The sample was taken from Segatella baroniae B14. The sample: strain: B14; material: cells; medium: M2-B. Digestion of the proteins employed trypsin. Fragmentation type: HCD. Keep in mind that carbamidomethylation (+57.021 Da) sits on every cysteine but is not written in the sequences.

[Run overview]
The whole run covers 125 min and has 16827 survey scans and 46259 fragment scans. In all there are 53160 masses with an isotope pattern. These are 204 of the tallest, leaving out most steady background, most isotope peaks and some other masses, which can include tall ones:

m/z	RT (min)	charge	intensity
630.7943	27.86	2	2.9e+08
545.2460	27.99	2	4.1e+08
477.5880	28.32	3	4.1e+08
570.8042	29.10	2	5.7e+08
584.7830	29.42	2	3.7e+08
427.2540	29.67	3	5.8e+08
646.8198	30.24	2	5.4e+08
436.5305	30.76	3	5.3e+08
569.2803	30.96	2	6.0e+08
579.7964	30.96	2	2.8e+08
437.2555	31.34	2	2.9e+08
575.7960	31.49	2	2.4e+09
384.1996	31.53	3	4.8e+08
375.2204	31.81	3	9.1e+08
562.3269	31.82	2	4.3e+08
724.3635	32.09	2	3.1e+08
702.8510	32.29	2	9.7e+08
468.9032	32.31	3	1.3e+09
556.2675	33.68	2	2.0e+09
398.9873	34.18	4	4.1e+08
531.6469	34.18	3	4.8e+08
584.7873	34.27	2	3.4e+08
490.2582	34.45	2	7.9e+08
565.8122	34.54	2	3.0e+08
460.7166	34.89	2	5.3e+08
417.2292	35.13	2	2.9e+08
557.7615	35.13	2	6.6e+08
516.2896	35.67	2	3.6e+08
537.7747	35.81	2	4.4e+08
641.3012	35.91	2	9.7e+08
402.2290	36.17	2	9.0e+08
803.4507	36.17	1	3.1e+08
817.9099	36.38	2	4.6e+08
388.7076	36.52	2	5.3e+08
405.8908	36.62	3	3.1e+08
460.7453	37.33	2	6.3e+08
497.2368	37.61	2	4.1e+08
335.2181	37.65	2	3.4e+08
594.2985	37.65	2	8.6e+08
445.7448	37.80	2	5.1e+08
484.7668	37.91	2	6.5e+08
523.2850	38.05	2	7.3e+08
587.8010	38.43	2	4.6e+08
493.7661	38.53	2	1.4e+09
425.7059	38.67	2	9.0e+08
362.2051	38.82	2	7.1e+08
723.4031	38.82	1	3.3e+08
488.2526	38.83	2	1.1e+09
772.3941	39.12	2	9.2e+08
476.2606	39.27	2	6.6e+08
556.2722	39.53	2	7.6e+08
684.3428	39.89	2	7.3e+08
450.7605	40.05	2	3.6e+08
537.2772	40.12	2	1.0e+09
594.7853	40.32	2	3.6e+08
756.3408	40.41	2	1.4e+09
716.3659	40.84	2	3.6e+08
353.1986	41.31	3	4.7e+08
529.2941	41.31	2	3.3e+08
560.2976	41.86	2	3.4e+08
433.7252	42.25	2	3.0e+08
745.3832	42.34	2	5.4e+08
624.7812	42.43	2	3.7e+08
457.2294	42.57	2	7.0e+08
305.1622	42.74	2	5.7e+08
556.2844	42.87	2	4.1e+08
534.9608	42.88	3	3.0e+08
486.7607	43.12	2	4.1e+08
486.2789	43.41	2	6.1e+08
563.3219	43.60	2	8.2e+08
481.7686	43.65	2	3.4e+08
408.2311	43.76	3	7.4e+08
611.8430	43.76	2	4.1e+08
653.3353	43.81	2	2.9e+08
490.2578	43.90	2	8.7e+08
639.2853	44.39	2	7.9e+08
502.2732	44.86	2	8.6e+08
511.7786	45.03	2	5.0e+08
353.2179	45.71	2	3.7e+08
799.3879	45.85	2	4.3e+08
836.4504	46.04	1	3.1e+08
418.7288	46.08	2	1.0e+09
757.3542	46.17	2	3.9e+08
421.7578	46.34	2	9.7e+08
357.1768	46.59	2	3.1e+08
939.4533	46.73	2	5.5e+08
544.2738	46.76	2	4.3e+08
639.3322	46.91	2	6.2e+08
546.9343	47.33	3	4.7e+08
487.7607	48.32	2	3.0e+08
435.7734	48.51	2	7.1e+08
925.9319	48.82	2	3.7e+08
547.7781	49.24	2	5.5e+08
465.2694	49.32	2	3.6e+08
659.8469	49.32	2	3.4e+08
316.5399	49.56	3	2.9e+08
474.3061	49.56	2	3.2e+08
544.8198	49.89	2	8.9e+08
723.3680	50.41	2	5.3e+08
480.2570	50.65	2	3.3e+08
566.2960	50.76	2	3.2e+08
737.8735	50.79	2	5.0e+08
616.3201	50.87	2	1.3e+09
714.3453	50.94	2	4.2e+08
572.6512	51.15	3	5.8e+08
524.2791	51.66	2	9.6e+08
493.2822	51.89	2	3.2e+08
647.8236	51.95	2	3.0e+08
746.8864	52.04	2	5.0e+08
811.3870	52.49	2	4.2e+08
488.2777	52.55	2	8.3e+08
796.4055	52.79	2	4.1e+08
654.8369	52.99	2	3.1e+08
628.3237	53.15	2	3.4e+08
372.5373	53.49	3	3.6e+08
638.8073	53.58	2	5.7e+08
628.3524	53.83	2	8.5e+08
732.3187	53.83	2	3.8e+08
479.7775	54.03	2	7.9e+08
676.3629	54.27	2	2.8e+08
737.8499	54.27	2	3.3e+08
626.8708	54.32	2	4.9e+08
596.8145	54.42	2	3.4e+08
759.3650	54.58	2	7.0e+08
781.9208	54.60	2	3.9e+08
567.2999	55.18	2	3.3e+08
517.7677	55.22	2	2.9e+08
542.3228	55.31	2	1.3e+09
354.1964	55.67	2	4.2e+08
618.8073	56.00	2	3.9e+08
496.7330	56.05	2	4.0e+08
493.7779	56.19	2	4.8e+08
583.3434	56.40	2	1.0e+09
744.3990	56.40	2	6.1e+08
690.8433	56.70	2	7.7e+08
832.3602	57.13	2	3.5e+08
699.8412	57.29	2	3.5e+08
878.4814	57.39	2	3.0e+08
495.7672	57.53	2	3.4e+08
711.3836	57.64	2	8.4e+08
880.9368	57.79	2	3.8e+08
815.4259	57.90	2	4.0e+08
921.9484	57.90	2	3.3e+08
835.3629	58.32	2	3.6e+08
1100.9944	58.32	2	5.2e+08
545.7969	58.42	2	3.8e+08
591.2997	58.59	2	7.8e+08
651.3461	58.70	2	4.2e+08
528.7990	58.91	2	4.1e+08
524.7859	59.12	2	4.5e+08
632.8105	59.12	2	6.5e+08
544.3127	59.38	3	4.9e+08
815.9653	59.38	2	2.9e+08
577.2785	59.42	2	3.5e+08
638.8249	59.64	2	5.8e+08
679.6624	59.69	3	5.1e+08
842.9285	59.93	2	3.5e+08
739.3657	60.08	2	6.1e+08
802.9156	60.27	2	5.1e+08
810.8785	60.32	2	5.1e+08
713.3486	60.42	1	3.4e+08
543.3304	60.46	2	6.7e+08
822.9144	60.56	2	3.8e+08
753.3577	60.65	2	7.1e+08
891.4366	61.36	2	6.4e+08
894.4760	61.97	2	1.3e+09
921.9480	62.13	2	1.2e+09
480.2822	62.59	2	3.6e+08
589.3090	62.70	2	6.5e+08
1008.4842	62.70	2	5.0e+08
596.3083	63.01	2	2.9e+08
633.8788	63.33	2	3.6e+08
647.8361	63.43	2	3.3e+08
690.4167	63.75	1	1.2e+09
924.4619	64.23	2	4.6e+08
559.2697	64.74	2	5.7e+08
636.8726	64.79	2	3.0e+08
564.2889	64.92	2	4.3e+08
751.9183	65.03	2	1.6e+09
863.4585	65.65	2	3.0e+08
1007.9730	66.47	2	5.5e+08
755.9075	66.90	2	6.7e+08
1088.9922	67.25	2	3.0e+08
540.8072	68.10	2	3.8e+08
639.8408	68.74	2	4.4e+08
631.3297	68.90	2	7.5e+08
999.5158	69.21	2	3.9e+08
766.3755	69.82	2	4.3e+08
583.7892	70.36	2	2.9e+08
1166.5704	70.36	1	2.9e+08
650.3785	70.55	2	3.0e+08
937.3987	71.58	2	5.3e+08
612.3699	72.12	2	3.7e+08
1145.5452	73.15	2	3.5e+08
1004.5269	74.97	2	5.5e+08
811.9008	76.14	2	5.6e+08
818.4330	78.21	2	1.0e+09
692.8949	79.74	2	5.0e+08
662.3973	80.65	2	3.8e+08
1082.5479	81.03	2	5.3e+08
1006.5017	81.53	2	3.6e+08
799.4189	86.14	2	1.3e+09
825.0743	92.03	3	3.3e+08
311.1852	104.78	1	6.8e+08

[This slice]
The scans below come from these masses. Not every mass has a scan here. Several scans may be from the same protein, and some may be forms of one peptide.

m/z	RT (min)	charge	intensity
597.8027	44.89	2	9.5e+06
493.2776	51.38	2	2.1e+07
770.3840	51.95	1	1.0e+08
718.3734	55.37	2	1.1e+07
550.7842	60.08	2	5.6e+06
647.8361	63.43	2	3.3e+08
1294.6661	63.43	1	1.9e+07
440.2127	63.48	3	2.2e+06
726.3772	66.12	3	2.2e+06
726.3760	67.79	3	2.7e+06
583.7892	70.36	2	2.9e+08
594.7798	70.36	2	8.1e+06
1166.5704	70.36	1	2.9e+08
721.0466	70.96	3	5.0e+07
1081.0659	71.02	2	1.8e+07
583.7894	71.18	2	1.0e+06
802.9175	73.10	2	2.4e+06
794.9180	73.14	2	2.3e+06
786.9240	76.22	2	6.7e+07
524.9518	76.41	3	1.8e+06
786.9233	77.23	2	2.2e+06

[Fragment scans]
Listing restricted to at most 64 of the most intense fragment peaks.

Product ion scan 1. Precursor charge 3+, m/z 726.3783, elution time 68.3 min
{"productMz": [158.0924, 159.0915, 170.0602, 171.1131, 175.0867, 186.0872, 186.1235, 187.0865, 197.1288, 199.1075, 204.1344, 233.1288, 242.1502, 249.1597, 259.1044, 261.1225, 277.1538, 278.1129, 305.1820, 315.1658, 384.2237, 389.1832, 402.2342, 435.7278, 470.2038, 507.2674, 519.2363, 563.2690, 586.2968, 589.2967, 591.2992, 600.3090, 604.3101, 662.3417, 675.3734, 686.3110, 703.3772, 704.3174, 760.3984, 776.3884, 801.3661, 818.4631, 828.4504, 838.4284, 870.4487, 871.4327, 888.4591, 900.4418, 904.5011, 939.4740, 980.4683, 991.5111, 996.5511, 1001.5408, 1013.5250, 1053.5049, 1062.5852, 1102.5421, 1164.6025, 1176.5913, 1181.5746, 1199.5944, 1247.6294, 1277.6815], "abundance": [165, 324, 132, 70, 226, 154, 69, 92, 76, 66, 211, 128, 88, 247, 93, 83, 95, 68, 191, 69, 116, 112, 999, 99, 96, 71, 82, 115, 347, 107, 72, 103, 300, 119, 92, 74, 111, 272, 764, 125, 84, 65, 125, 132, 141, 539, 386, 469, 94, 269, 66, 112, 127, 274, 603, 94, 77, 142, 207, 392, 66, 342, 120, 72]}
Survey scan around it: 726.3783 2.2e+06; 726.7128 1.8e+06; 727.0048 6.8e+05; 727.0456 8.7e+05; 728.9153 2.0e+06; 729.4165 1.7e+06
Possible identities:
1. NASTSKDPVLYIQGVW[Oxidation]PTGK, 90%
From: Probable periplasmic serine endoprotease DegP-like (htrA, D8DWJ3, Segatella baroniae)
Ions assigned: 158.0924 is a2+ | 159.0915 is imm W | 171.1131 is int PT-CO | 186.0872 is b2+ | 186.1235 is y2-H2O+ | 197.1288 is int PV | 199.1075 is int PT | 204.1344 is y2+ | 242.1502 is int IQ | 249.1597 is int LY-CO | 277.1538 is int LY | 305.1820 is y3+ | 384.2237 is y4-H2O+ | 402.2342 is y4+ | 435.7278 is y8-H2O++ | 507.2674 is b10++ | 586.2968 is y5-H2O+ | 589.2967 is b6+ | 604.3101 is y5+ | 686.3110 is b7-H2O+ | 703.3772 is y6+ | 704.3174 is b7+ | 760.3984 is y7+ | 801.3661 is b8+ | 870.4487 is y8-H2O+ | 871.4327 is y8-NH3+ | 888.4591 is y8+ | 900.4418 is b9+ | 1001.5408 is y9+ | 1013.5250 is b10+ | 1164.6025 is y10+ | 1176.5913 is b11+ | 1277.6815 is y11+

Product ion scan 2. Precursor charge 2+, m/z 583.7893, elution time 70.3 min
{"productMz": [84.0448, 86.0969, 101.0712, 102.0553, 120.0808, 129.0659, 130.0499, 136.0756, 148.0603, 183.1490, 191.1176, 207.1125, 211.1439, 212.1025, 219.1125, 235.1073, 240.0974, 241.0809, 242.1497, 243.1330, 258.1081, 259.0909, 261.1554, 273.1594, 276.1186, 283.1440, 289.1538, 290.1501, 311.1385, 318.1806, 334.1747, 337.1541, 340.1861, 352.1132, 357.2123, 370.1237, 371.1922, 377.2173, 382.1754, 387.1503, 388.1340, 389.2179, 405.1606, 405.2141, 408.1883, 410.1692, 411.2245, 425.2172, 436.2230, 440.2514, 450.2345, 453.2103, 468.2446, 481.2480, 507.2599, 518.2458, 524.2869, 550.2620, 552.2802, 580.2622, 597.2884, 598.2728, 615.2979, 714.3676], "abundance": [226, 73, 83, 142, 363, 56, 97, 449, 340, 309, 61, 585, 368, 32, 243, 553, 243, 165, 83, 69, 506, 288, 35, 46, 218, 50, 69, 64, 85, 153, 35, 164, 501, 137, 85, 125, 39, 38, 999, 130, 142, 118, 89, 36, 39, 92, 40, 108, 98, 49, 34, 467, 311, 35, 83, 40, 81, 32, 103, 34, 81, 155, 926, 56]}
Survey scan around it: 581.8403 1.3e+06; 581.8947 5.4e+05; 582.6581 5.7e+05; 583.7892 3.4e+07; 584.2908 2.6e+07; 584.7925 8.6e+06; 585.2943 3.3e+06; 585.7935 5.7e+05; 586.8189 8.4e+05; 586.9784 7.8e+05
Possible identities:
1. AYFAVPLEQE, 99%
From: Probable periplasmic serine endoprotease DegP-like (htrA, D8DWJ3, Segatella baroniae)
Ions assigned: 84.0448 is imm E-H2O | 86.0969 is imm L/I | 101.0712 is imm Q | 102.0553 is imm E | 120.0808 is imm F | 130.0499 is y1-H2O+ | 136.0756 is imm Y | 148.0603 is y1+ | 183.1490 is int PL-CO | 191.1176 is int FA-CO | 207.1125 is a2+ | 211.1439 is int PL | 219.1125 is int FA | 235.1073 is b2+ | 243.1330 is int LE | 258.1081 is y2-H2O+ | 259.0909 is y2-NH3+ | 276.1186 is y2+ | 283.1440 is int YF-CO | 311.1385 is int YF | 318.1806 is int FAV | 340.1861 is int PLE | 371.1922 is int LEQ | 382.1754 is b3+ | 387.1503 is y3-H2O+ | 388.1340 is y3-NH3+ | 405.1606 is y3+ | 425.2172 is a4+ | 453.2103 is b4+ | 468.2446 is int PLEQ | 518.2458 is y4+ | 524.2869 is a5+ | 552.2802 is b5+ | 597.2884 is y5-H2O+ | 598.2728 is y5-NH3+ | 615.2979 is y5+ | 714.3676 is y6+

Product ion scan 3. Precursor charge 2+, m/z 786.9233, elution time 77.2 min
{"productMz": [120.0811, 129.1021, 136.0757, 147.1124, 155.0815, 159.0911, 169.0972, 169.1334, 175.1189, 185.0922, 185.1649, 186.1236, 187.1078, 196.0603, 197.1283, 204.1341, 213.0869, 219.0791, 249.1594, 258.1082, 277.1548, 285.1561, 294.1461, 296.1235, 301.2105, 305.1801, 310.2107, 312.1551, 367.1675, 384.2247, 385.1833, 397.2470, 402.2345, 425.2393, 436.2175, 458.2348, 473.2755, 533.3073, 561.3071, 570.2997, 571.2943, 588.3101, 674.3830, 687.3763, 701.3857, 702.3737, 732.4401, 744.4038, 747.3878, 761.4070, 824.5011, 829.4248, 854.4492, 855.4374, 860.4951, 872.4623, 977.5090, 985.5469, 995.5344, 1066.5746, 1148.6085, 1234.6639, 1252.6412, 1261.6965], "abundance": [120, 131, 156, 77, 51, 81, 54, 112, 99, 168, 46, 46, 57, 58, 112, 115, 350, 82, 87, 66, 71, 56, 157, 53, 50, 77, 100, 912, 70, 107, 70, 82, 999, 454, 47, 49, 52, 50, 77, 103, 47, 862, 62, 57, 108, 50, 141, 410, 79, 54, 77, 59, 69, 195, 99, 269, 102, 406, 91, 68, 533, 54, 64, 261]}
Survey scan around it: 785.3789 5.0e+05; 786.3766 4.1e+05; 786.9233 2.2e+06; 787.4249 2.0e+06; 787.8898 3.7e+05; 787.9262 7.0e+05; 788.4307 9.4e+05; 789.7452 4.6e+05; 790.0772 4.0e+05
Compared with scan 1, the neutral mass is about 604.28 Da lighter. Recurring here: scan 1's y2+, y3+ and y4+.
Possible identities:
1. DPVLYIQGVWPTGK, 99%
From: Probable periplasmic serine endoprotease DegP-like (htrA, D8DWJ3, Segatella baroniae)
Ions assigned: 129.1021 is y1-H2O+ | 136.0757 is imm Y | 147.1124 is y1+ | 159.0911 is imm W | 169.1334 is int PV-CO | 185.0922 is a2+ | 186.1236 is y2-H2O+ | 187.1078 is y2-NH3+ | 197.1283 is int PV | 204.1341 is y2+ | 213.0869 is b2+ | 249.1594 is int LY-CO | 277.1548 is int LY | 285.1561 is int QGV | 294.1461 is b3-H2O+ | 305.1801 is y3+ | 310.2107 is int PVL | 312.1551 is b3+ | 384.2247 is y4-H2O+ | 397.2470 is a4+ | 402.2345 is y4+ | 425.2393 is b4+ | 473.2755 is int PVLY | 687.3763 is y6+ | 701.3857 is b6+ | 744.4038 is y7+ | 854.4492 is y8-H2O+ | 855.4374 is y8-NH3+ | 872.4623 is y8+ | 1148.6085 is y10+ | 1261.6965 is y11+

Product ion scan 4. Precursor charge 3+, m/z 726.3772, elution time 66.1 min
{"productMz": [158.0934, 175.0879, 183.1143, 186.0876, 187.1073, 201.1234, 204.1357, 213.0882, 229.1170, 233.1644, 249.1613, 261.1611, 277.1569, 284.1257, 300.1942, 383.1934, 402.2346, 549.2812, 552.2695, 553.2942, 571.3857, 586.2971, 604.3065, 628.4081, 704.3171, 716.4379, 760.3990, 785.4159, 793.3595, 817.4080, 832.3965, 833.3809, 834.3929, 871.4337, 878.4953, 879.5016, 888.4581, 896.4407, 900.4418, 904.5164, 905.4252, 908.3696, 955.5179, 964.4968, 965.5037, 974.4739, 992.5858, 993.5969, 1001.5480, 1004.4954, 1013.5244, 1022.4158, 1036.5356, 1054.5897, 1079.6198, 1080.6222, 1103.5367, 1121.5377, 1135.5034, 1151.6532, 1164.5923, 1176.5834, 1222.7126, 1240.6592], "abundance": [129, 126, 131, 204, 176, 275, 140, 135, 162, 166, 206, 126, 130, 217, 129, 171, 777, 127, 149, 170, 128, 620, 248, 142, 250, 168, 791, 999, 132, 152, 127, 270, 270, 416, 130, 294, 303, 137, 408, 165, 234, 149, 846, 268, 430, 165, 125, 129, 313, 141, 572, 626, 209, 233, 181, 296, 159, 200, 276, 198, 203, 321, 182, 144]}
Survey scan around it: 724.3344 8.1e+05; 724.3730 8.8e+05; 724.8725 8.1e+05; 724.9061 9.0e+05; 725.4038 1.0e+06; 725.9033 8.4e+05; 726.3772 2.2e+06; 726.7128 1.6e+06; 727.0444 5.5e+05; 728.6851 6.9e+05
The same precursor as scan 1, but 2 min earlier. Recurring here: that scan's b11+, y2+, y4+, y5+, y7+, y8+, y9+ and y10+.
Possible identities:
1. NASTSKDPVLYIQGVW[Oxidation]PTGK, 90%
From: Probable periplasmic serine endoprotease DegP-like (htrA, D8DWJ3, Segatella baroniae)
Ions assigned: 158.0934 is a2+ | 186.0876 is b2+ | 187.1073 is y2-NH3+ | 204.1357 is y2+ | 402.2346 is y4+ | 586.2971 is y5-H2O+ | 604.3065 is y5+ | 704.3171 is b7+ | 760.3990 is y7+ | 871.4337 is y8-NH3+ | 888.4581 is y8+ | 900.4418 is b9+ | 1001.5480 is y9+ | 1013.5244 is b10+ | 1164.5923 is y10+ | 1176.5834 is b11+

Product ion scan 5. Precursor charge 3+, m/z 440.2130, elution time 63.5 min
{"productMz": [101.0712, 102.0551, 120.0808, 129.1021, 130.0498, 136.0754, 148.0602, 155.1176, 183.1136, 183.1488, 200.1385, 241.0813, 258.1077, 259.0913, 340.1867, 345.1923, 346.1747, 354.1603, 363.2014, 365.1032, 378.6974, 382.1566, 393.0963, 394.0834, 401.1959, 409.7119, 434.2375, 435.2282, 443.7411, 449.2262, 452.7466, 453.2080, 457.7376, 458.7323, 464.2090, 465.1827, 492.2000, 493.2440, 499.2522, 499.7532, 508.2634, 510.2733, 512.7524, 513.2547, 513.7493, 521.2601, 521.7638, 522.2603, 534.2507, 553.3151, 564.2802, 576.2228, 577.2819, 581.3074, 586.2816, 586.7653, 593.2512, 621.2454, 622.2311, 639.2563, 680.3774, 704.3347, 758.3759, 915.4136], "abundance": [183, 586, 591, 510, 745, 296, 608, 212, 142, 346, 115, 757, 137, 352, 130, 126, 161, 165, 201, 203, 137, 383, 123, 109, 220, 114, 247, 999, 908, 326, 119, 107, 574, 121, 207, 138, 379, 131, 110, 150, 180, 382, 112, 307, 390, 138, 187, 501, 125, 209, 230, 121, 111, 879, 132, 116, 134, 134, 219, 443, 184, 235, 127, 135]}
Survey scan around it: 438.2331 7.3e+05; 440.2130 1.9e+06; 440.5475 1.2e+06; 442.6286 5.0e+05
Possible identities: unidentified

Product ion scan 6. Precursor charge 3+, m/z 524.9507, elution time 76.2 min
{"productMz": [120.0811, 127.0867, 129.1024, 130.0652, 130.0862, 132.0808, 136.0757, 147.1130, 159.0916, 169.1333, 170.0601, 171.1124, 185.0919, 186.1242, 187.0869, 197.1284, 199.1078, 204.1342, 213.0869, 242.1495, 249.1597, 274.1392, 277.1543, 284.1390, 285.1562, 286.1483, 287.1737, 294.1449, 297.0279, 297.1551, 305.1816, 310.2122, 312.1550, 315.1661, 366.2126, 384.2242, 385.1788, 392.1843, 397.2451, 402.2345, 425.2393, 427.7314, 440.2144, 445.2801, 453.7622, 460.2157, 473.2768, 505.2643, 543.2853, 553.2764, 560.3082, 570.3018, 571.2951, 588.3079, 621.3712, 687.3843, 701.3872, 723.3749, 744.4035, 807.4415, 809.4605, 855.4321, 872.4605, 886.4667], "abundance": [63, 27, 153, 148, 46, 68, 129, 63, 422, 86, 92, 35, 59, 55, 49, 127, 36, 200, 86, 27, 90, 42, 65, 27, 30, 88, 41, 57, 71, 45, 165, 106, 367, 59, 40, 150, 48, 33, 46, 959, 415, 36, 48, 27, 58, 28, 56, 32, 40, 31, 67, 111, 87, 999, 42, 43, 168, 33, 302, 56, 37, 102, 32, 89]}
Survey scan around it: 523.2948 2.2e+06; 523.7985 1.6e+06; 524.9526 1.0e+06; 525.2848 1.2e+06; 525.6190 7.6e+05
Same neutral mass as scan 3, in a different charge state. Recurring here: scan 3's b6+, y1+, y2+, y3+, y4+, y6+, y7+ and y8+.
Possible identities:
1. DPVLYIQGVWPTGK, 99%
From: Probable periplasmic serine endoprotease DegP-like (htrA, D8DWJ3, Segatella baroniae)
Ions assigned: 129.1024 is y1-H2O+ | 130.0862 is y1-NH3+ | 136.0757 is imm Y | 147.1130 is y1+ | 159.0916 is imm W | 169.1333 is int PV-CO | 171.1124 is int PT-CO | 185.0919 is a2+ | 186.1242 is y2-H2O+ | 197.1284 is int PV | 199.1078 is int PT | 204.1342 is y2+ | 213.0869 is b2+ | 242.1495 is int IQ | 249.1597 is int LY-CO | 277.1543 is int LY | 284.1390 is int WP | 285.1562 is int QGV | 286.1483 is y5-NH3++ | 287.1737 is y3-H2O+ | 294.1449 is b3-H2O+ | 305.1816 is y3+ | 310.2122 is int PVL | 312.1550 is b3+ | 384.2242 is y4-H2O+ | 397.2451 is a4+ | 402.2345 is y4+ | 425.2393 is b4+ | 427.7314 is y8-H2O++ | 473.2768 is int PVLY | 560.3082 is a5+ | 588.3079 is b5+ | 687.3843 is y6+ | 701.3872 is b6+ | 744.4035 is y7+ | 855.4321 is y8-NH3+ | 872.4605 is y8+ | 886.4667 is b8+

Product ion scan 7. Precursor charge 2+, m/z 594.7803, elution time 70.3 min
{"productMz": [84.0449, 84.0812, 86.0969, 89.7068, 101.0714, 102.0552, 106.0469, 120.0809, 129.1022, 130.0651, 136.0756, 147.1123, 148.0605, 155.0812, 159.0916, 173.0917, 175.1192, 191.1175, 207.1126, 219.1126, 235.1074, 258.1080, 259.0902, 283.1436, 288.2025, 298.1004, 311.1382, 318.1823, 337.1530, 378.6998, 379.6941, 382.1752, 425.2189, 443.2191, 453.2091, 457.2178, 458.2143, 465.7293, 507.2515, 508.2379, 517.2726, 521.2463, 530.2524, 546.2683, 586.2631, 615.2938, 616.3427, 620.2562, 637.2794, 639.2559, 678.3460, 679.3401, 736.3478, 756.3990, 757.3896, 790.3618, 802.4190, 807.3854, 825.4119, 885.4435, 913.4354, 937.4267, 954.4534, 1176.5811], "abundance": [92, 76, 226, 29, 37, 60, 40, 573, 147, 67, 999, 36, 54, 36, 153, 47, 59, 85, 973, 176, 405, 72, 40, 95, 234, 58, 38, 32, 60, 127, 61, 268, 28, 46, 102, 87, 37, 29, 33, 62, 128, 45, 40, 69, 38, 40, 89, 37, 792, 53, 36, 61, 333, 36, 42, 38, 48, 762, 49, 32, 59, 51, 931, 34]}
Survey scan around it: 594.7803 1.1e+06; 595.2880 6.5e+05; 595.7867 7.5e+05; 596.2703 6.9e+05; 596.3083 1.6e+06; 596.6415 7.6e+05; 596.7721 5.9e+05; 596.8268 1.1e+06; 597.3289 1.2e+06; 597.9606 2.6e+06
Against scan 2, the neutral mass is about 21.98 Da heavier. Recurring here: scan 2's b2+, b3+, b4+ and y1+. Shifted by that mass: that scan's y5+ to 637.2794, y6+ to 736.3478.
Possible identities:
1. AYFAVPLEQE with a sodium ion in place of a proton (+21.982 Da) (unlocalised), 90%
From: Probable periplasmic serine endoprotease DegP-like (htrA, D8DWJ3, Segatella baroniae)
Ions assigned: 84.0449 is imm E-H2O | 86.0969 is imm L/I | 101.0714 is imm Q | 102.0552 is imm E | 120.0809 is imm F | 136.0756 is imm Y | 148.0605 is y1+ | 191.1175 is int FA-CO | 207.1126 is a2+ | 219.1126 is int FA | 235.1074 is b2+ | 258.1080 is y2-H2O+ | 259.0902 is y2-NH3+ | 283.1436 is int YF-CO | 311.1382 is int YF | 318.1823 is int FAV | 382.1752 is b3+ | 425.2189 is a4+ | 453.2091 is b4+ | 586.2631 is precursor-NH3++ | 620.2562 is y5-NH3+ | 637.2794 is y5+ | 736.3478 is y6+ | 790.3618 is y7-NH3+ | 807.3854 is y7+ | 885.4435 is a8+ | 913.4354 is b8+ | 937.4267 is y8-NH3+ | 954.4534 is y8+

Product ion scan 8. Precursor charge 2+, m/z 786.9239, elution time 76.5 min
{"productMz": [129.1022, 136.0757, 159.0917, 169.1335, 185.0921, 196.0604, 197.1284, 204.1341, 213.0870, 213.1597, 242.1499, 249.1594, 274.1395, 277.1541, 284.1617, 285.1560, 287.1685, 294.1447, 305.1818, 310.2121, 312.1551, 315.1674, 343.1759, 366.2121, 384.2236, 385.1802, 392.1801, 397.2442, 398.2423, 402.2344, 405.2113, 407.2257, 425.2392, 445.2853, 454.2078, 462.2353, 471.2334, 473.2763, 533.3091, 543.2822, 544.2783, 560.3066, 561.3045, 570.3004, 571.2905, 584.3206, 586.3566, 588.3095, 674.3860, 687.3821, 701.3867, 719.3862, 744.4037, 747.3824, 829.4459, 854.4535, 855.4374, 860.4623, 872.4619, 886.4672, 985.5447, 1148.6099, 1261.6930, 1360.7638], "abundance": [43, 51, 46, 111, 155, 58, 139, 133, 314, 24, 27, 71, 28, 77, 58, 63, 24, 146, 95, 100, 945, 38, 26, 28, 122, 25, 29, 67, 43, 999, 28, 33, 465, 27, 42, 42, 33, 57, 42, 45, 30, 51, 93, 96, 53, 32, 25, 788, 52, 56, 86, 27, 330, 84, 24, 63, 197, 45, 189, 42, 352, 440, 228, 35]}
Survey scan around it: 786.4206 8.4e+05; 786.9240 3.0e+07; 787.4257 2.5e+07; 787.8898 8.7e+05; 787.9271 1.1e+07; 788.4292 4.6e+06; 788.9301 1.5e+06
The same precursor as scan 3. Recurring here: that scan's y2+, y3+, y4+, y6+, y7+, y8+, y10+ and y11+.
Possible identities:
1. DPVLYIQGVWPTGK, 99%
From: Probable periplasmic serine endoprotease DegP-like (htrA, D8DWJ3, Segatella baroniae)
Ions assigned: 129.1022 is y1-H2O+ | 136.0757 is imm Y | 159.0917 is imm W | 169.1335 is int PV-CO | 185.0921 is a2+ | 197.1284 is int PV | 204.1341 is y2+ | 213.0870 is b2+ | 213.1597 is int VL | 242.1499 is int IQ | 249.1594 is int LY-CO | 277.1541 is int LY | 284.1617 is a3+ | 285.1560 is int QGV | 287.1685 is y3-H2O+ | 294.1447 is b3-H2O+ | 305.1818 is y3+ | 310.2121 is int PVL | 312.1551 is b3+ | 343.1759 is int GVW | 384.2236 is y4-H2O+ | 397.2442 is a4+ | 398.2423 is int IQGV | 402.2344 is y4+ | 405.2113 is int YIQ | 407.2257 is b4-H2O+ | 425.2392 is b4+ | 462.2353 is int YIQG | 471.2334 is int QGVW | 473.2763 is int PVLY | 571.2905 is y5-NH3+ | 586.3566 is int PVLYI | 687.3821 is y6+ | 701.3867 is b6+ | 744.4037 is y7+ | 829.4459 is b7+ | 854.4535 is y8-H2O+ | 855.4374 is y8-NH3+ | 872.4619 is y8+ | 886.4672 is b8+ | 1148.6099 is y10+ | 1261.6930 is y11+ | 1360.7638 is y12+

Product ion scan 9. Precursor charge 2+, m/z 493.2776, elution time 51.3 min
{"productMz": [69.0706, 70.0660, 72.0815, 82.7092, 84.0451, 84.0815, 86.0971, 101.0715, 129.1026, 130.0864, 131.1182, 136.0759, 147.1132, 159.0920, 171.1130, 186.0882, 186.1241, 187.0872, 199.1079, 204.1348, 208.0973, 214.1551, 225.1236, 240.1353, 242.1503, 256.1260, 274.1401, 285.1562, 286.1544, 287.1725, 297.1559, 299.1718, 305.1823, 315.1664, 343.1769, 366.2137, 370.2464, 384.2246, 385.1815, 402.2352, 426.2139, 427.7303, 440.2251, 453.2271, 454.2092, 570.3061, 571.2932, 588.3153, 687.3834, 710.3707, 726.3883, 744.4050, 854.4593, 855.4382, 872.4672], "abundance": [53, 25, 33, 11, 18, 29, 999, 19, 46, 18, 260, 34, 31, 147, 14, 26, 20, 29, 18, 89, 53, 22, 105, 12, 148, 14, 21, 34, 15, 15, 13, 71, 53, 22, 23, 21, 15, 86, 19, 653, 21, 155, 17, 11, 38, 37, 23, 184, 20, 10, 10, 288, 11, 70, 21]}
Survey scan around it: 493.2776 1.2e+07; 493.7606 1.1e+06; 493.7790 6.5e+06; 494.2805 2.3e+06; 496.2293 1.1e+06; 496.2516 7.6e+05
Compared with scan 6, the neutral mass is about 587.29 Da lighter. Shared peaks include scan 6's y1+, y2+, y3+, y4+, y6+, y7+ and y8+. Shifted by that mass: scan 6's b8+ to 299.1718 (b3+ here).
Possible identities:
1. IQGVWPTGK, 99%
From: Probable periplasmic serine endoprotease DegP-like (htrA, D8DWJ3, Segatella baroniae)
Ions assigned: 70.0660 is imm P | 72.0815 is imm V | 84.0451 is imm Q-NH3 | 84.0815 is imm K-NH3 | 86.0971 is imm L/I | 101.0715 is imm Q | 129.1026 is y1-H2O+ | 130.0864 is y1-NH3+ | 147.1132 is y1+ | 159.0920 is imm W | 171.1130 is int PT-CO | 186.0882 is int QG | 186.1241 is y2-H2O+ | 199.1079 is int PT | 204.1348 is y2+ | 214.1551 is a2+ | 225.1236 is b2-NH3+ | 242.1503 is b2+ | 285.1562 is int QGV | 286.1544 is int VW | 287.1725 is y3-H2O+ | 299.1718 is b3+ | 305.1823 is y3+ | 343.1769 is int GVW | 384.2246 is y4-H2O+ | 402.2352 is y4+ | 427.7303 is y8-H2O++ | 570.3061 is y5-H2O+ | 571.2932 is y5-NH3+ | 588.3153 is y5+ | 687.3834 is y6+ | 726.3883 is y7-H2O+ | 744.4050 is y7+ | 854.4593 is y8-H2O+ | 855.4382 is y8-NH3+ | 872.4672 is y8+

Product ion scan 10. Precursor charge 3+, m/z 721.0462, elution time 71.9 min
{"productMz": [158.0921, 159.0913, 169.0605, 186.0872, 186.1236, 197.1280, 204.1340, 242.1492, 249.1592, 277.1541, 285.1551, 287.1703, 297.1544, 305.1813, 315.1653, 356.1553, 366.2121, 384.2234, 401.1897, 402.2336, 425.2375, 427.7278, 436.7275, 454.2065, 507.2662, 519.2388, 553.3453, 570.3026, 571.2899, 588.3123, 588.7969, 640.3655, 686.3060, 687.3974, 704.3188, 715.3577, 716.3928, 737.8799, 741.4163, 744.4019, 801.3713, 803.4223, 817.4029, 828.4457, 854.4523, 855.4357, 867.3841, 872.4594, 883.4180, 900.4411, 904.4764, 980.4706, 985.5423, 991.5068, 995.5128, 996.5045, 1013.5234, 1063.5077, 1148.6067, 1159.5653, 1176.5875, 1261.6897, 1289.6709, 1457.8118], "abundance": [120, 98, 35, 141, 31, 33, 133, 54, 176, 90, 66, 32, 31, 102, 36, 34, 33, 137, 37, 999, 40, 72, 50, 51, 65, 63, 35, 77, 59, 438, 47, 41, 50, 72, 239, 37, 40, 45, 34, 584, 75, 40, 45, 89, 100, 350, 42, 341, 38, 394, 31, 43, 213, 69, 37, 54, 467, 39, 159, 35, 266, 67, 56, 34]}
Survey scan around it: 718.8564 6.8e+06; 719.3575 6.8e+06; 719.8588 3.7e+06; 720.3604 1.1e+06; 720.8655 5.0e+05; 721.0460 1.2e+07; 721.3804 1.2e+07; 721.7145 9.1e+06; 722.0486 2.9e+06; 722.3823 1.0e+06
Against scan 4, this peptide measures about 15.99 Da lighter. Shared peaks include scan 4's b2+, b7+, b9+, b10+, b11+, y2+ and y4+. Moved by the same mass: scan 4's y5+ to 588.3123, y7+ to 744.4019, y8+ to 872.4594, y9+ to 985.5423, y10+ to 1148.6067.
Possible identities:
1. NASTSKDPVLYIQGVWPTGK, 99%
From: Probable periplasmic serine endoprotease DegP-like (htrA, D8DWJ3, Segatella baroniae)
Ions assigned: 158.0921 is a2+ | 159.0913 is imm W | 169.0605 is b2-NH3+ | 186.0872 is b2+ | 186.1236 is y2-H2O+ | 197.1280 is int PV | 204.1340 is y2+ | 242.1492 is int IQ | 249.1592 is int LY-CO | 277.1541 is int LY | 285.1551 is int QGV | 287.1703 is y3-H2O+ | 305.1813 is y3+ | 356.1553 is b4-H2O+ | 384.2234 is y4-H2O+ | 401.1897 is b8++ | 402.2336 is y4+ | 425.2375 is int DPVL | 427.7278 is y8-H2O++ | 507.2662 is b10++ | 570.3026 is y5-H2O+ | 588.3123 is y5+ | 588.7969 is b11++ | 686.3060 is b7-H2O+ | 704.3188 is b7+ | 737.8799 is b14++ | 744.4019 is y7+ | 801.3713 is b8+ | 854.4523 is y8-H2O+ | 855.4357 is y8-NH3+ | 872.4594 is y8+ | 883.4180 is b9-NH3+ | 900.4411 is b9+ | 985.5423 is y9+ | 995.5128 is b10-H2O+ | 996.5045 is b10-NH3+ | 1013.5234 is b10+ | 1148.6067 is y10+ | 1159.5653 is b11-NH3+ | 1176.5875 is b11+ | 1261.6897 is y11+ | 1289.6709 is b12+ | 1457.8118 is y13+

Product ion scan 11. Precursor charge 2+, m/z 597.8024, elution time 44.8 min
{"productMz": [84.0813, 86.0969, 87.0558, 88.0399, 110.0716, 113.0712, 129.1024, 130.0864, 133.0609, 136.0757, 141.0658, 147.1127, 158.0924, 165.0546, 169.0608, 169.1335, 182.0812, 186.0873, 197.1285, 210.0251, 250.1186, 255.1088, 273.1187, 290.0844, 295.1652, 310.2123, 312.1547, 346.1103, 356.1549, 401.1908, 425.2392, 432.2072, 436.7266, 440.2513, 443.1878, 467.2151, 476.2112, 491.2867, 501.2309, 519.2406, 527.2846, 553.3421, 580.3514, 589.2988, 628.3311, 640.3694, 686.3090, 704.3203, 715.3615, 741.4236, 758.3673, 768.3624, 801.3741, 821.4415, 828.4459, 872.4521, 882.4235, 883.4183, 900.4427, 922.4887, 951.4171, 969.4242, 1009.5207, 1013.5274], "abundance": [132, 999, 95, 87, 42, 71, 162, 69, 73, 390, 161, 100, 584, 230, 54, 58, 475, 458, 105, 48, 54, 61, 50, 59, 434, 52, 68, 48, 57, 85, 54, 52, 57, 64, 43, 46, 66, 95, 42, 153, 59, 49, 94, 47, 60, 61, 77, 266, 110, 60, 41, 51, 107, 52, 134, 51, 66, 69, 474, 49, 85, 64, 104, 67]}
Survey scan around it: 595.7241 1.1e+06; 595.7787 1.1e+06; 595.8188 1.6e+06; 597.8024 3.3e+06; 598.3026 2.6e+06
Against scan 10, the neutral mass is about 966.53 Da lighter. The peaks in common include scan 10's b2+, b7+, b8+, b8++, b9+ and b10+. Shifted by that mass: scan 10's y10+ to 182.0812 (y1+ here), y11+ to 295.1652 (y2+ here), y13+ to 491.2867 (y4+ here).
Possible identities:
1. NASTSKDPVLY, 99%
From: Probable periplasmic serine endoprotease DegP-like (htrA, D8DWJ3, Segatella baroniae)
Ions assigned: 84.0813 is imm K-NH3 | 86.0969 is imm L/I | 87.0558 is a1+ | 88.0399 is imm D | 136.0757 is imm Y | 158.0924 is a2+ | 169.0608 is b2-NH3+ | 169.1335 is int PV-CO | 182.0812 is y1+ | 186.0873 is b2+ | 197.1285 is int PV | 255.1088 is b3-H2O+ | 273.1187 is b3+ | 295.1652 is y2+ | 310.2123 is int PVL | 312.1547 is int DPV | 356.1549 is b4-H2O+ | 401.1908 is b8++ | 425.2392 is int DPVL | 432.2072 is int TSKD | 440.2513 is int KDPV | 443.1878 is b5-H2O+ | 491.2867 is y4+ | 589.2988 is b6+ | 686.3090 is b7-H2O+ | 704.3203 is b7+ | 801.3741 is b8+ | 821.4415 is y7+ | 872.4521 is a9+ | 883.4183 is b9-NH3+ | 900.4427 is b9+ | 922.4887 is y8+ | 1009.5207 is y9+ | 1013.5274 is b10+

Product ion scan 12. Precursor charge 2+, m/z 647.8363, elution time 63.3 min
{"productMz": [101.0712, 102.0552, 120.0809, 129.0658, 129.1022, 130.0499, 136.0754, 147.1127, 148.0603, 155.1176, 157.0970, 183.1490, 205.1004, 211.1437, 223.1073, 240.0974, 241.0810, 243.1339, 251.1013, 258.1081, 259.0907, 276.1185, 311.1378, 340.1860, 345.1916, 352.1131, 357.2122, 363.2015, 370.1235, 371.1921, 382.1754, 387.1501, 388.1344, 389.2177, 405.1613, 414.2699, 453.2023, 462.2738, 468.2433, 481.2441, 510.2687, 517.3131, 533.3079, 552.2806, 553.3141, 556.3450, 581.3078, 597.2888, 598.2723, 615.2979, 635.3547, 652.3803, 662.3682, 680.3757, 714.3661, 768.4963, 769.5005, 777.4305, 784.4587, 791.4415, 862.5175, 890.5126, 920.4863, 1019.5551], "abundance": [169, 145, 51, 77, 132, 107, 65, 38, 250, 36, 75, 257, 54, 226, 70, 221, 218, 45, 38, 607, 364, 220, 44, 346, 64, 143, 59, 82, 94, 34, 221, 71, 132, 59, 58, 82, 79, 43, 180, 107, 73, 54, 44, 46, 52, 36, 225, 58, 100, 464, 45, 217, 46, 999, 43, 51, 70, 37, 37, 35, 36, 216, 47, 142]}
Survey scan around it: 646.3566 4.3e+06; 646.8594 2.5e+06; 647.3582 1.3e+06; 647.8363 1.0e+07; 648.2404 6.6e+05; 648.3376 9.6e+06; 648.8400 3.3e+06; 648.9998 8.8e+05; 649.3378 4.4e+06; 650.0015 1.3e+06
Against scan 2, this peptide measures about 128.09 Da heavier. Shared peaks include that scan's y1+, y2+, y3+, y5+ and y6+. Moved by the same mass: scan 2's b2+ to 363.2015 (b3+ here), b3+ to 510.2687 (b4+ here), b4+ to 581.3078 (b5+ here), b5+ to 680.3757 (b6+ here).
Possible identities:
1. KAYFAVPLEQE, 99%
From: Probable periplasmic serine endoprotease DegP-like (htrA, D8DWJ3, Segatella baroniae)
Ions assigned: 101.0712 is imm Q | 102.0552 is imm E | 120.0809 is imm F | 130.0499 is y1-H2O+ | 136.0754 is imm Y | 148.0603 is y1+ | 183.1490 is int PL-CO | 211.1437 is int PL | 243.1339 is int LE | 258.1081 is y2-H2O+ | 259.0907 is y2-NH3+ | 276.1185 is y2+ | 311.1378 is int YF | 340.1860 is int PLE | 345.1916 is b3-H2O+ | 363.2015 is b3+ | 371.1921 is int LEQ | 382.1754 is int AYF | 387.1501 is y3-H2O+ | 388.1344 is y3-NH3+ | 389.2177 is b7++ | 405.1613 is y3+ | 468.2433 is int PLEQ | 481.2441 is int YFAV | 510.2687 is b4+ | 553.3141 is a5+ | 581.3078 is b5+ | 597.2888 is y5-H2O+ | 598.2723 is y5-NH3+ | 615.2979 is y5+ | 652.3803 is a6+ | 662.3682 is b6-H2O+ | 680.3757 is b6+ | 714.3661 is y6+ | 777.4305 is b7+ | 862.5175 is a8+ | 890.5126 is b8+ | 1019.5551 is b9+

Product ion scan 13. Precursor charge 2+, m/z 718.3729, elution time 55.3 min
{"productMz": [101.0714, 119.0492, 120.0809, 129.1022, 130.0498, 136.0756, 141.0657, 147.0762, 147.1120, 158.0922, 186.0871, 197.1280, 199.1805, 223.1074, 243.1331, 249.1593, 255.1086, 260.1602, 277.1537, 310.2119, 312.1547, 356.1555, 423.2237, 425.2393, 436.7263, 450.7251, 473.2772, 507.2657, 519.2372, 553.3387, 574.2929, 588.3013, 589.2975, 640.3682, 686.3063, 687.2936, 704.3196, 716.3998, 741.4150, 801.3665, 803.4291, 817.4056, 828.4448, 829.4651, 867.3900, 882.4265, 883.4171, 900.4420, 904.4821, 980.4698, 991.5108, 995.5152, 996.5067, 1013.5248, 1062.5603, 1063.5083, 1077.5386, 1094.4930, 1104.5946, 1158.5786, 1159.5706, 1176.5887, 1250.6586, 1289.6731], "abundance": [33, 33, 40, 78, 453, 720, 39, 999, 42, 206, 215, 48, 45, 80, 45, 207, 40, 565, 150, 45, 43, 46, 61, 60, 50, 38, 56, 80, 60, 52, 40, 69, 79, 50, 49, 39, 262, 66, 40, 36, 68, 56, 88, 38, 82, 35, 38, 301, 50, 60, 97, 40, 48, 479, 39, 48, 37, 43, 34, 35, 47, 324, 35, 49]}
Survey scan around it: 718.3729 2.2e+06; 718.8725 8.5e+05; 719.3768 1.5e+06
Against scan 11, this peptide measures about 241.14 Da heavier. The peaks in common include scan 11's b2+, b6+, b7+, b8+, b9+ and b10+. Shifted by that mass: scan 11's y1+ to 423.2237 (y3+ here), y9+ to 1250.6586 (y11+ here).
Possible identities:
1. NASTSKDPVLYIQ, 99%
From: Probable periplasmic serine endoprotease DegP-like (htrA, D8DWJ3, Segatella baroniae)
Ions assigned: 101.0714 is imm Q | 130.0498 is y1-NH3+ | 136.0756 is imm Y | 147.0762 is y1+ | 158.0922 is a2+ | 186.0871 is b2+ | 197.1280 is int PV | 243.1331 is y2-NH3+ | 249.1593 is int LY-CO | 255.1086 is b3-H2O+ | 260.1602 is y2+ | 277.1537 is int LY | 310.2119 is int PVL | 312.1547 is int DPV | 356.1555 is b4-H2O+ | 423.2237 is y3+ | 425.2393 is int DPVL | 450.7251 is b9++ | 473.2772 is int PVLY | 507.2657 is b10++ | 589.2975 is b6+ | 686.3063 is b7-H2O+ | 687.2936 is b7-NH3+ | 704.3196 is b7+ | 801.3665 is b8+ | 882.4265 is b9-H2O+ | 883.4171 is b9-NH3+ | 900.4420 is b9+ | 995.5152 is b10-H2O+ | 996.5067 is b10-NH3+ | 1013.5248 is b10+ | 1158.5786 is b11-H2O+ | 1159.5706 is b11-NH3+ | 1176.5887 is b11+ | 1250.6586 is y11+ | 1289.6731 is b12+

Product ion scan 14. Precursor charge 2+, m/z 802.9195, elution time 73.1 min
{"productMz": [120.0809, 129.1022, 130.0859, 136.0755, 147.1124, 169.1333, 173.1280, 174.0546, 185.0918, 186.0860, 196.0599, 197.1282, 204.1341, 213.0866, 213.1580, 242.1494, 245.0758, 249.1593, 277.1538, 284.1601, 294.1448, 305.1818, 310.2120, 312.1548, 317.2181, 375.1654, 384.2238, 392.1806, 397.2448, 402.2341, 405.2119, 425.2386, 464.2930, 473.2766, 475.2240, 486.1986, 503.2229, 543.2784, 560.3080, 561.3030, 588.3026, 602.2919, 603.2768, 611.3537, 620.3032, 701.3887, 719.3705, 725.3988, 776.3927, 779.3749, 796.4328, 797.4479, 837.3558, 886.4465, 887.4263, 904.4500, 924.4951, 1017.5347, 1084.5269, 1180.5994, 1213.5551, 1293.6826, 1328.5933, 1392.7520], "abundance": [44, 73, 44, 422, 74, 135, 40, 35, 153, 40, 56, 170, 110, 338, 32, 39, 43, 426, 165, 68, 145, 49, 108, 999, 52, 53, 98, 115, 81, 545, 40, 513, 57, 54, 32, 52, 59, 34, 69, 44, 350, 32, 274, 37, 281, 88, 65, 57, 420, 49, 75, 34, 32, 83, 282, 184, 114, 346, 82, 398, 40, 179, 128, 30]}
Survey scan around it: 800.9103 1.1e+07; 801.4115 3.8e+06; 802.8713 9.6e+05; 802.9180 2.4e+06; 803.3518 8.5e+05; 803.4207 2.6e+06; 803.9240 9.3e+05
Compared with scan 8, this peptide measures about 31.99 Da heavier. Recurring here: scan 8's b2+, b3+, b4+, b6+, y2+, y3+ and y4+. Shifted by that mass: scan 8's y6+ to 719.3705, y7+ to 776.3927, y8+ to 904.4500, y10+ to 1180.5994, y11+ to 1293.6826.
Possible identities:
1. DPVLYIQGVW[Dioxidation]PTGK, 90%
From: Probable periplasmic serine endoprotease DegP-like (htrA, D8DWJ3, Segatella baroniae)
Ions assigned: 129.1022 is y1-H2O+ | 130.0859 is y1-NH3+ | 136.0755 is imm Y | 147.1124 is y1+ | 169.1333 is int PV-CO | 185.0918 is a2+ | 186.0860 is int QG | 197.1282 is int PV | 204.1341 is y2+ | 213.0866 is b2+ | 213.1580 is int VL | 242.1494 is int IQ | 249.1593 is int LY-CO | 277.1538 is int LY | 284.1601 is a3+ | 294.1448 is b3-H2O+ | 305.1818 is y3+ | 310.2120 is int PVL | 312.1548 is b3+ | 375.1654 is int GVW[Dioxidation] | 384.2238 is y4-H2O+ | 397.2448 is a4+ | 402.2341 is y4+ | 405.2119 is int YIQ | 425.2386 is b4+ | 473.2766 is int PVLY | 503.2229 is int QGVW[Dioxidation] | 560.3080 is a5+ | 588.3026 is b5+ | 602.2919 is y5-H2O+ | 603.2768 is y5-NH3+ | 620.3032 is y5+ | 701.3887 is b6+ | 719.3705 is y6+ | 776.3927 is y7+ | 886.4465 is y8-H2O+ | 887.4263 is y8-NH3+ | 904.4500 is y8+ | 1017.5347 is y9+ | 1180.5994 is y10+ | 1293.6826 is y11+ | 1392.7520 is y12+

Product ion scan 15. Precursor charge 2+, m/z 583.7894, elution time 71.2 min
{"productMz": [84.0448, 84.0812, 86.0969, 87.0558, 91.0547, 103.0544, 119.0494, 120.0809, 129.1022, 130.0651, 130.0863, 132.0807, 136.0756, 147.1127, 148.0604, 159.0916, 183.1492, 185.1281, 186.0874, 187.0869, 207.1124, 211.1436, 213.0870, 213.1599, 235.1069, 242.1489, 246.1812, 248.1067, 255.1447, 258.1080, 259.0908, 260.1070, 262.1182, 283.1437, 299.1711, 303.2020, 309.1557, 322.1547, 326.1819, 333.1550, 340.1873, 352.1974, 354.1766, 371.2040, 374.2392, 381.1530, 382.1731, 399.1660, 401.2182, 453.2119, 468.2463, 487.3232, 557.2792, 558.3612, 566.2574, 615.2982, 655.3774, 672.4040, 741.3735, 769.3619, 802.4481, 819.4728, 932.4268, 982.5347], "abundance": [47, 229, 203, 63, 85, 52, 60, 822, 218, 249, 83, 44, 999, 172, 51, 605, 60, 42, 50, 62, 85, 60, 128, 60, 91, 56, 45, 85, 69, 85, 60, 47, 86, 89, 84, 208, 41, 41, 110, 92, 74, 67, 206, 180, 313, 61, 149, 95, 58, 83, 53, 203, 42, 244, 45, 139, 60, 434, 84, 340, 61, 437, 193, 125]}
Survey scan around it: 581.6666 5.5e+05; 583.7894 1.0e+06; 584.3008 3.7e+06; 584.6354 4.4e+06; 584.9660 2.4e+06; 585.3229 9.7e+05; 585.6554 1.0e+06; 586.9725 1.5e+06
Same precursor as scan 2. The peaks in common include that scan's b2+, b3+, b4+, y1+ and y5+.
Possible identities:
1. AYFAVPLEQE, 98%
From: Probable periplasmic serine endoprotease DegP-like (htrA, D8DWJ3, Segatella baroniae)
Ions assigned: 84.0448 is imm E-H2O | 86.0969 is imm L/I | 120.0809 is imm F | 136.0756 is imm Y | 148.0604 is y1+ | 207.1124 is a2+ | 235.1069 is b2+ | 258.1080 is y2-H2O+ | 259.0908 is y2-NH3+ | 340.1873 is int PLE | 354.1766 is a3+ | 382.1731 is b3+ | 453.2119 is b4+ | 468.2463 is int PLEQ | 615.2982 is y5+
Probably co-isolated: KAGNPDWYFNALAGVK, 3+, precursor 584.30. Ions: 147.1127 is y1+ | 246.1812 is y2+ | 303.2020 is y3+ | 371.2040 is b4+ | 374.2392 is y4+ | 487.3232 is y5+ | 558.3612 is y6+ | 672.4040 is y7+ | 769.3619 is b7+ | 819.4728 is y8+ | 932.4268 is b8+ | 982.5347 is y9+

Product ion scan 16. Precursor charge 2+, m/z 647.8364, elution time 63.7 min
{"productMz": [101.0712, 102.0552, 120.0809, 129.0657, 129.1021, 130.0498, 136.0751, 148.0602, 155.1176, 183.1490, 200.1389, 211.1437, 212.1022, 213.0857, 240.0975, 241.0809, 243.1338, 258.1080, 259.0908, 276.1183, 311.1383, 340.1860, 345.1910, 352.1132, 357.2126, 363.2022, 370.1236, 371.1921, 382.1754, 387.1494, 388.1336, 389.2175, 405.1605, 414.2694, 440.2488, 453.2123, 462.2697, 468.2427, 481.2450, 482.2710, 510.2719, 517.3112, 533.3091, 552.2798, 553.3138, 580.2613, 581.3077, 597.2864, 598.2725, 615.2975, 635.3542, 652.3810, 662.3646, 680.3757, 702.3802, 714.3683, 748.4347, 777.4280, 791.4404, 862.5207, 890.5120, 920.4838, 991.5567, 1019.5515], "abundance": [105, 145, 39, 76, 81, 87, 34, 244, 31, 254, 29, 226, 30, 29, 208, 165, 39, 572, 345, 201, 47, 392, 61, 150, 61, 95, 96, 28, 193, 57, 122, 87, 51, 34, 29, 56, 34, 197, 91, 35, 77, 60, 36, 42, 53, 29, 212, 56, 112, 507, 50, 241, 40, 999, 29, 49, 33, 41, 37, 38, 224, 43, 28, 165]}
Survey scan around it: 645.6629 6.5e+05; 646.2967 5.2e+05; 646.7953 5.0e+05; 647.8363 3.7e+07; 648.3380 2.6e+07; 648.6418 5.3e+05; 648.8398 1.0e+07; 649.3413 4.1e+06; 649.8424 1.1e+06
Same precursor as scan 12 and at about the same time. Recurring here: that scan's b7++, b8+, b9+, y1+, y2+, y3+, y5+ and y6+.
Possible identities:
1. KAYFAVPLEQE, 99%
From: Probable periplasmic serine endoprotease DegP-like (htrA, D8DWJ3, Segatella baroniae)
Ions assigned: 101.0712 is imm Q | 102.0552 is imm E | 120.0809 is imm F | 130.0498 is y1-H2O+ | 136.0751 is imm Y | 148.0602 is y1+ | 183.1490 is int PL-CO | 200.1389 is b2+ | 211.1437 is int PL | 243.1338 is int LE | 258.1080 is y2-H2O+ | 259.0908 is y2-NH3+ | 276.1183 is y2+ | 311.1383 is int YF | 340.1860 is int PLE | 345.1910 is b3-H2O+ | 363.2022 is b3+ | 371.1921 is int LEQ | 382.1754 is int AYF | 387.1494 is y3-H2O+ | 388.1336 is y3-NH3+ | 389.2175 is b7++ | 405.1605 is y3+ | 453.2123 is int AYFA | 468.2427 is int PLEQ | 481.2450 is int YFAV | 510.2719 is b4+ | 553.3138 is a5+ | 581.3077 is b5+ | 597.2864 is y5-H2O+ | 598.2725 is y5-NH3+ | 615.2975 is y5+ | 652.3810 is a6+ | 662.3646 is b6-H2O+ | 680.3757 is b6+ | 714.3683 is y6+ | 777.4280 is b7+ | 862.5207 is a8+ | 890.5120 is b8+ | 991.5567 is a9+ | 1019.5515 is b9+

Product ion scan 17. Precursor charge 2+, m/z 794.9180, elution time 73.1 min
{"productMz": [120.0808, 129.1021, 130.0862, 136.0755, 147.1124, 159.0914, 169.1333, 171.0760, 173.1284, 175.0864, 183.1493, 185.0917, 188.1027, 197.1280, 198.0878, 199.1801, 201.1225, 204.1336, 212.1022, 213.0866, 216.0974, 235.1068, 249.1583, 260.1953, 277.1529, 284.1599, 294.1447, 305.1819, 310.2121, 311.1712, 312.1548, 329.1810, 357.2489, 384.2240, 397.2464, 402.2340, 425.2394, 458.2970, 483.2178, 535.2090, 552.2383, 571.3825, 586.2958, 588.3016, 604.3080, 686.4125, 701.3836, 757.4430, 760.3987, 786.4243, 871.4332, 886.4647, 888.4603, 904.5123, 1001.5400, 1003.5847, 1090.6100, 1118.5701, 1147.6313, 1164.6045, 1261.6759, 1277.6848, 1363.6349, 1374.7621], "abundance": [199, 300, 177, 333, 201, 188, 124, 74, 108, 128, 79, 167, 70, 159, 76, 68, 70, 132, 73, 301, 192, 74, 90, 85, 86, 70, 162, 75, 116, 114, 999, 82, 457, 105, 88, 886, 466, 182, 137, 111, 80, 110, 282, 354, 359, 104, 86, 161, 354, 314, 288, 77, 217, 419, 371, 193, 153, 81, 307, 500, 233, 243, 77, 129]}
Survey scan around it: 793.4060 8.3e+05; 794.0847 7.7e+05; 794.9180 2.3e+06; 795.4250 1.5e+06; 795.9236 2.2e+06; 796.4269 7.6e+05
Compared with scan 8, this peptide measures about 15.99 Da heavier. Shared peaks include that scan's b2+, b3+, b4+, b6+, b8+, y2+, y3+ and y4+. Shifted by that mass: that scan's y7+ to 760.3987, y8+ to 888.4603, y10+ to 1164.6045, y11+ to 1277.6848.
Possible identities:
1. DPVLYIQGVW[Oxidation]PTGK, 90%
From: Probable periplasmic serine endoprotease DegP-like (htrA, D8DWJ3, Segatella baroniae)
Ions assigned: 129.1021 is y1-H2O+ | 130.0862 is y1-NH3+ | 136.0755 is imm Y | 147.1124 is y1+ | 159.0914 is imm W | 169.1333 is int PV-CO | 185.0917 is a2+ | 197.1280 is int PV | 204.1336 is y2+ | 213.0866 is b2+ | 249.1583 is int LY-CO | 277.1529 is int LY | 284.1599 is a3+ | 294.1447 is b3-H2O+ | 305.1819 is y3+ | 310.2121 is int PVL | 312.1548 is b3+ | 384.2240 is y4-H2O+ | 397.2464 is a4+ | 402.2340 is y4+ | 425.2394 is b4+ | 586.2958 is y5-H2O+ | 588.3016 is b5+ | 604.3080 is y5+ | 701.3836 is b6+ | 760.3987 is y7+ | 871.4332 is y8-NH3+ | 886.4647 is b8+ | 888.4603 is y8+ | 1001.5400 is y9+ | 1164.6045 is y10+ | 1277.6848 is y11+

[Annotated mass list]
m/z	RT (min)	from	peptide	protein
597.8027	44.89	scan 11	NASTSKDPVLY	htrA
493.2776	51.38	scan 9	IQGVWPTGK	htrA
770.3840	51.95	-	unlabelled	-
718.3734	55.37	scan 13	NASTSKDPVLYIQ	htrA
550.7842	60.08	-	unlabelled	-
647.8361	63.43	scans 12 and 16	KAYFAVPLEQE	htrA
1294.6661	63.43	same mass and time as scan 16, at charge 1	KAYFAVPLEQE	htrA
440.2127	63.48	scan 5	unlabelled	-
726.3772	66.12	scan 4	NASTSKDPVLYIQGVW[Oxidation]PTGK	htrA
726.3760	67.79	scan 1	NASTSKDPVLYIQGVW[Oxidation]PTGK	htrA
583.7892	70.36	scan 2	AYFAVPLEQE	htrA
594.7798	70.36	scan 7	AYFAVPLEQE and a sodium ion in place of a proton (+21.982 Da), position not fixed by the fragments	htrA
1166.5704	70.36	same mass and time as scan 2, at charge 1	AYFAVPLEQE	htrA
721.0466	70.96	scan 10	NASTSKDPVLYIQGVWPTGK	htrA
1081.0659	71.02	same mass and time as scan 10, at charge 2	NASTSKDPVLYIQGVWPTGK	htrA
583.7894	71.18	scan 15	AYFAVPLEQE	htrA
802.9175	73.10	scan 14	DPVLYIQGVW[Dioxidation]PTGK	htrA
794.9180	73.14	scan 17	DPVLYIQGVW[Oxidation]PTGK	htrA
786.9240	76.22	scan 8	DPVLYIQGVWPTGK	htrA
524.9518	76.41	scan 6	DPVLYIQGVWPTGK	htrA
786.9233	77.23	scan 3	DPVLYIQGVWPTGK	htrA

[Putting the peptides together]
- Scans 1, 2, 3, 4, 6, 7, 8, 9, 10, 11, 12, 13, 14, 15, 16 and 17: 7 peptides of Probable periplasmic serine endoprotease DegP-like (htrA, D8DWJ3, Segatella baroniae). These scans cover residues 462-492 of its 492 residues.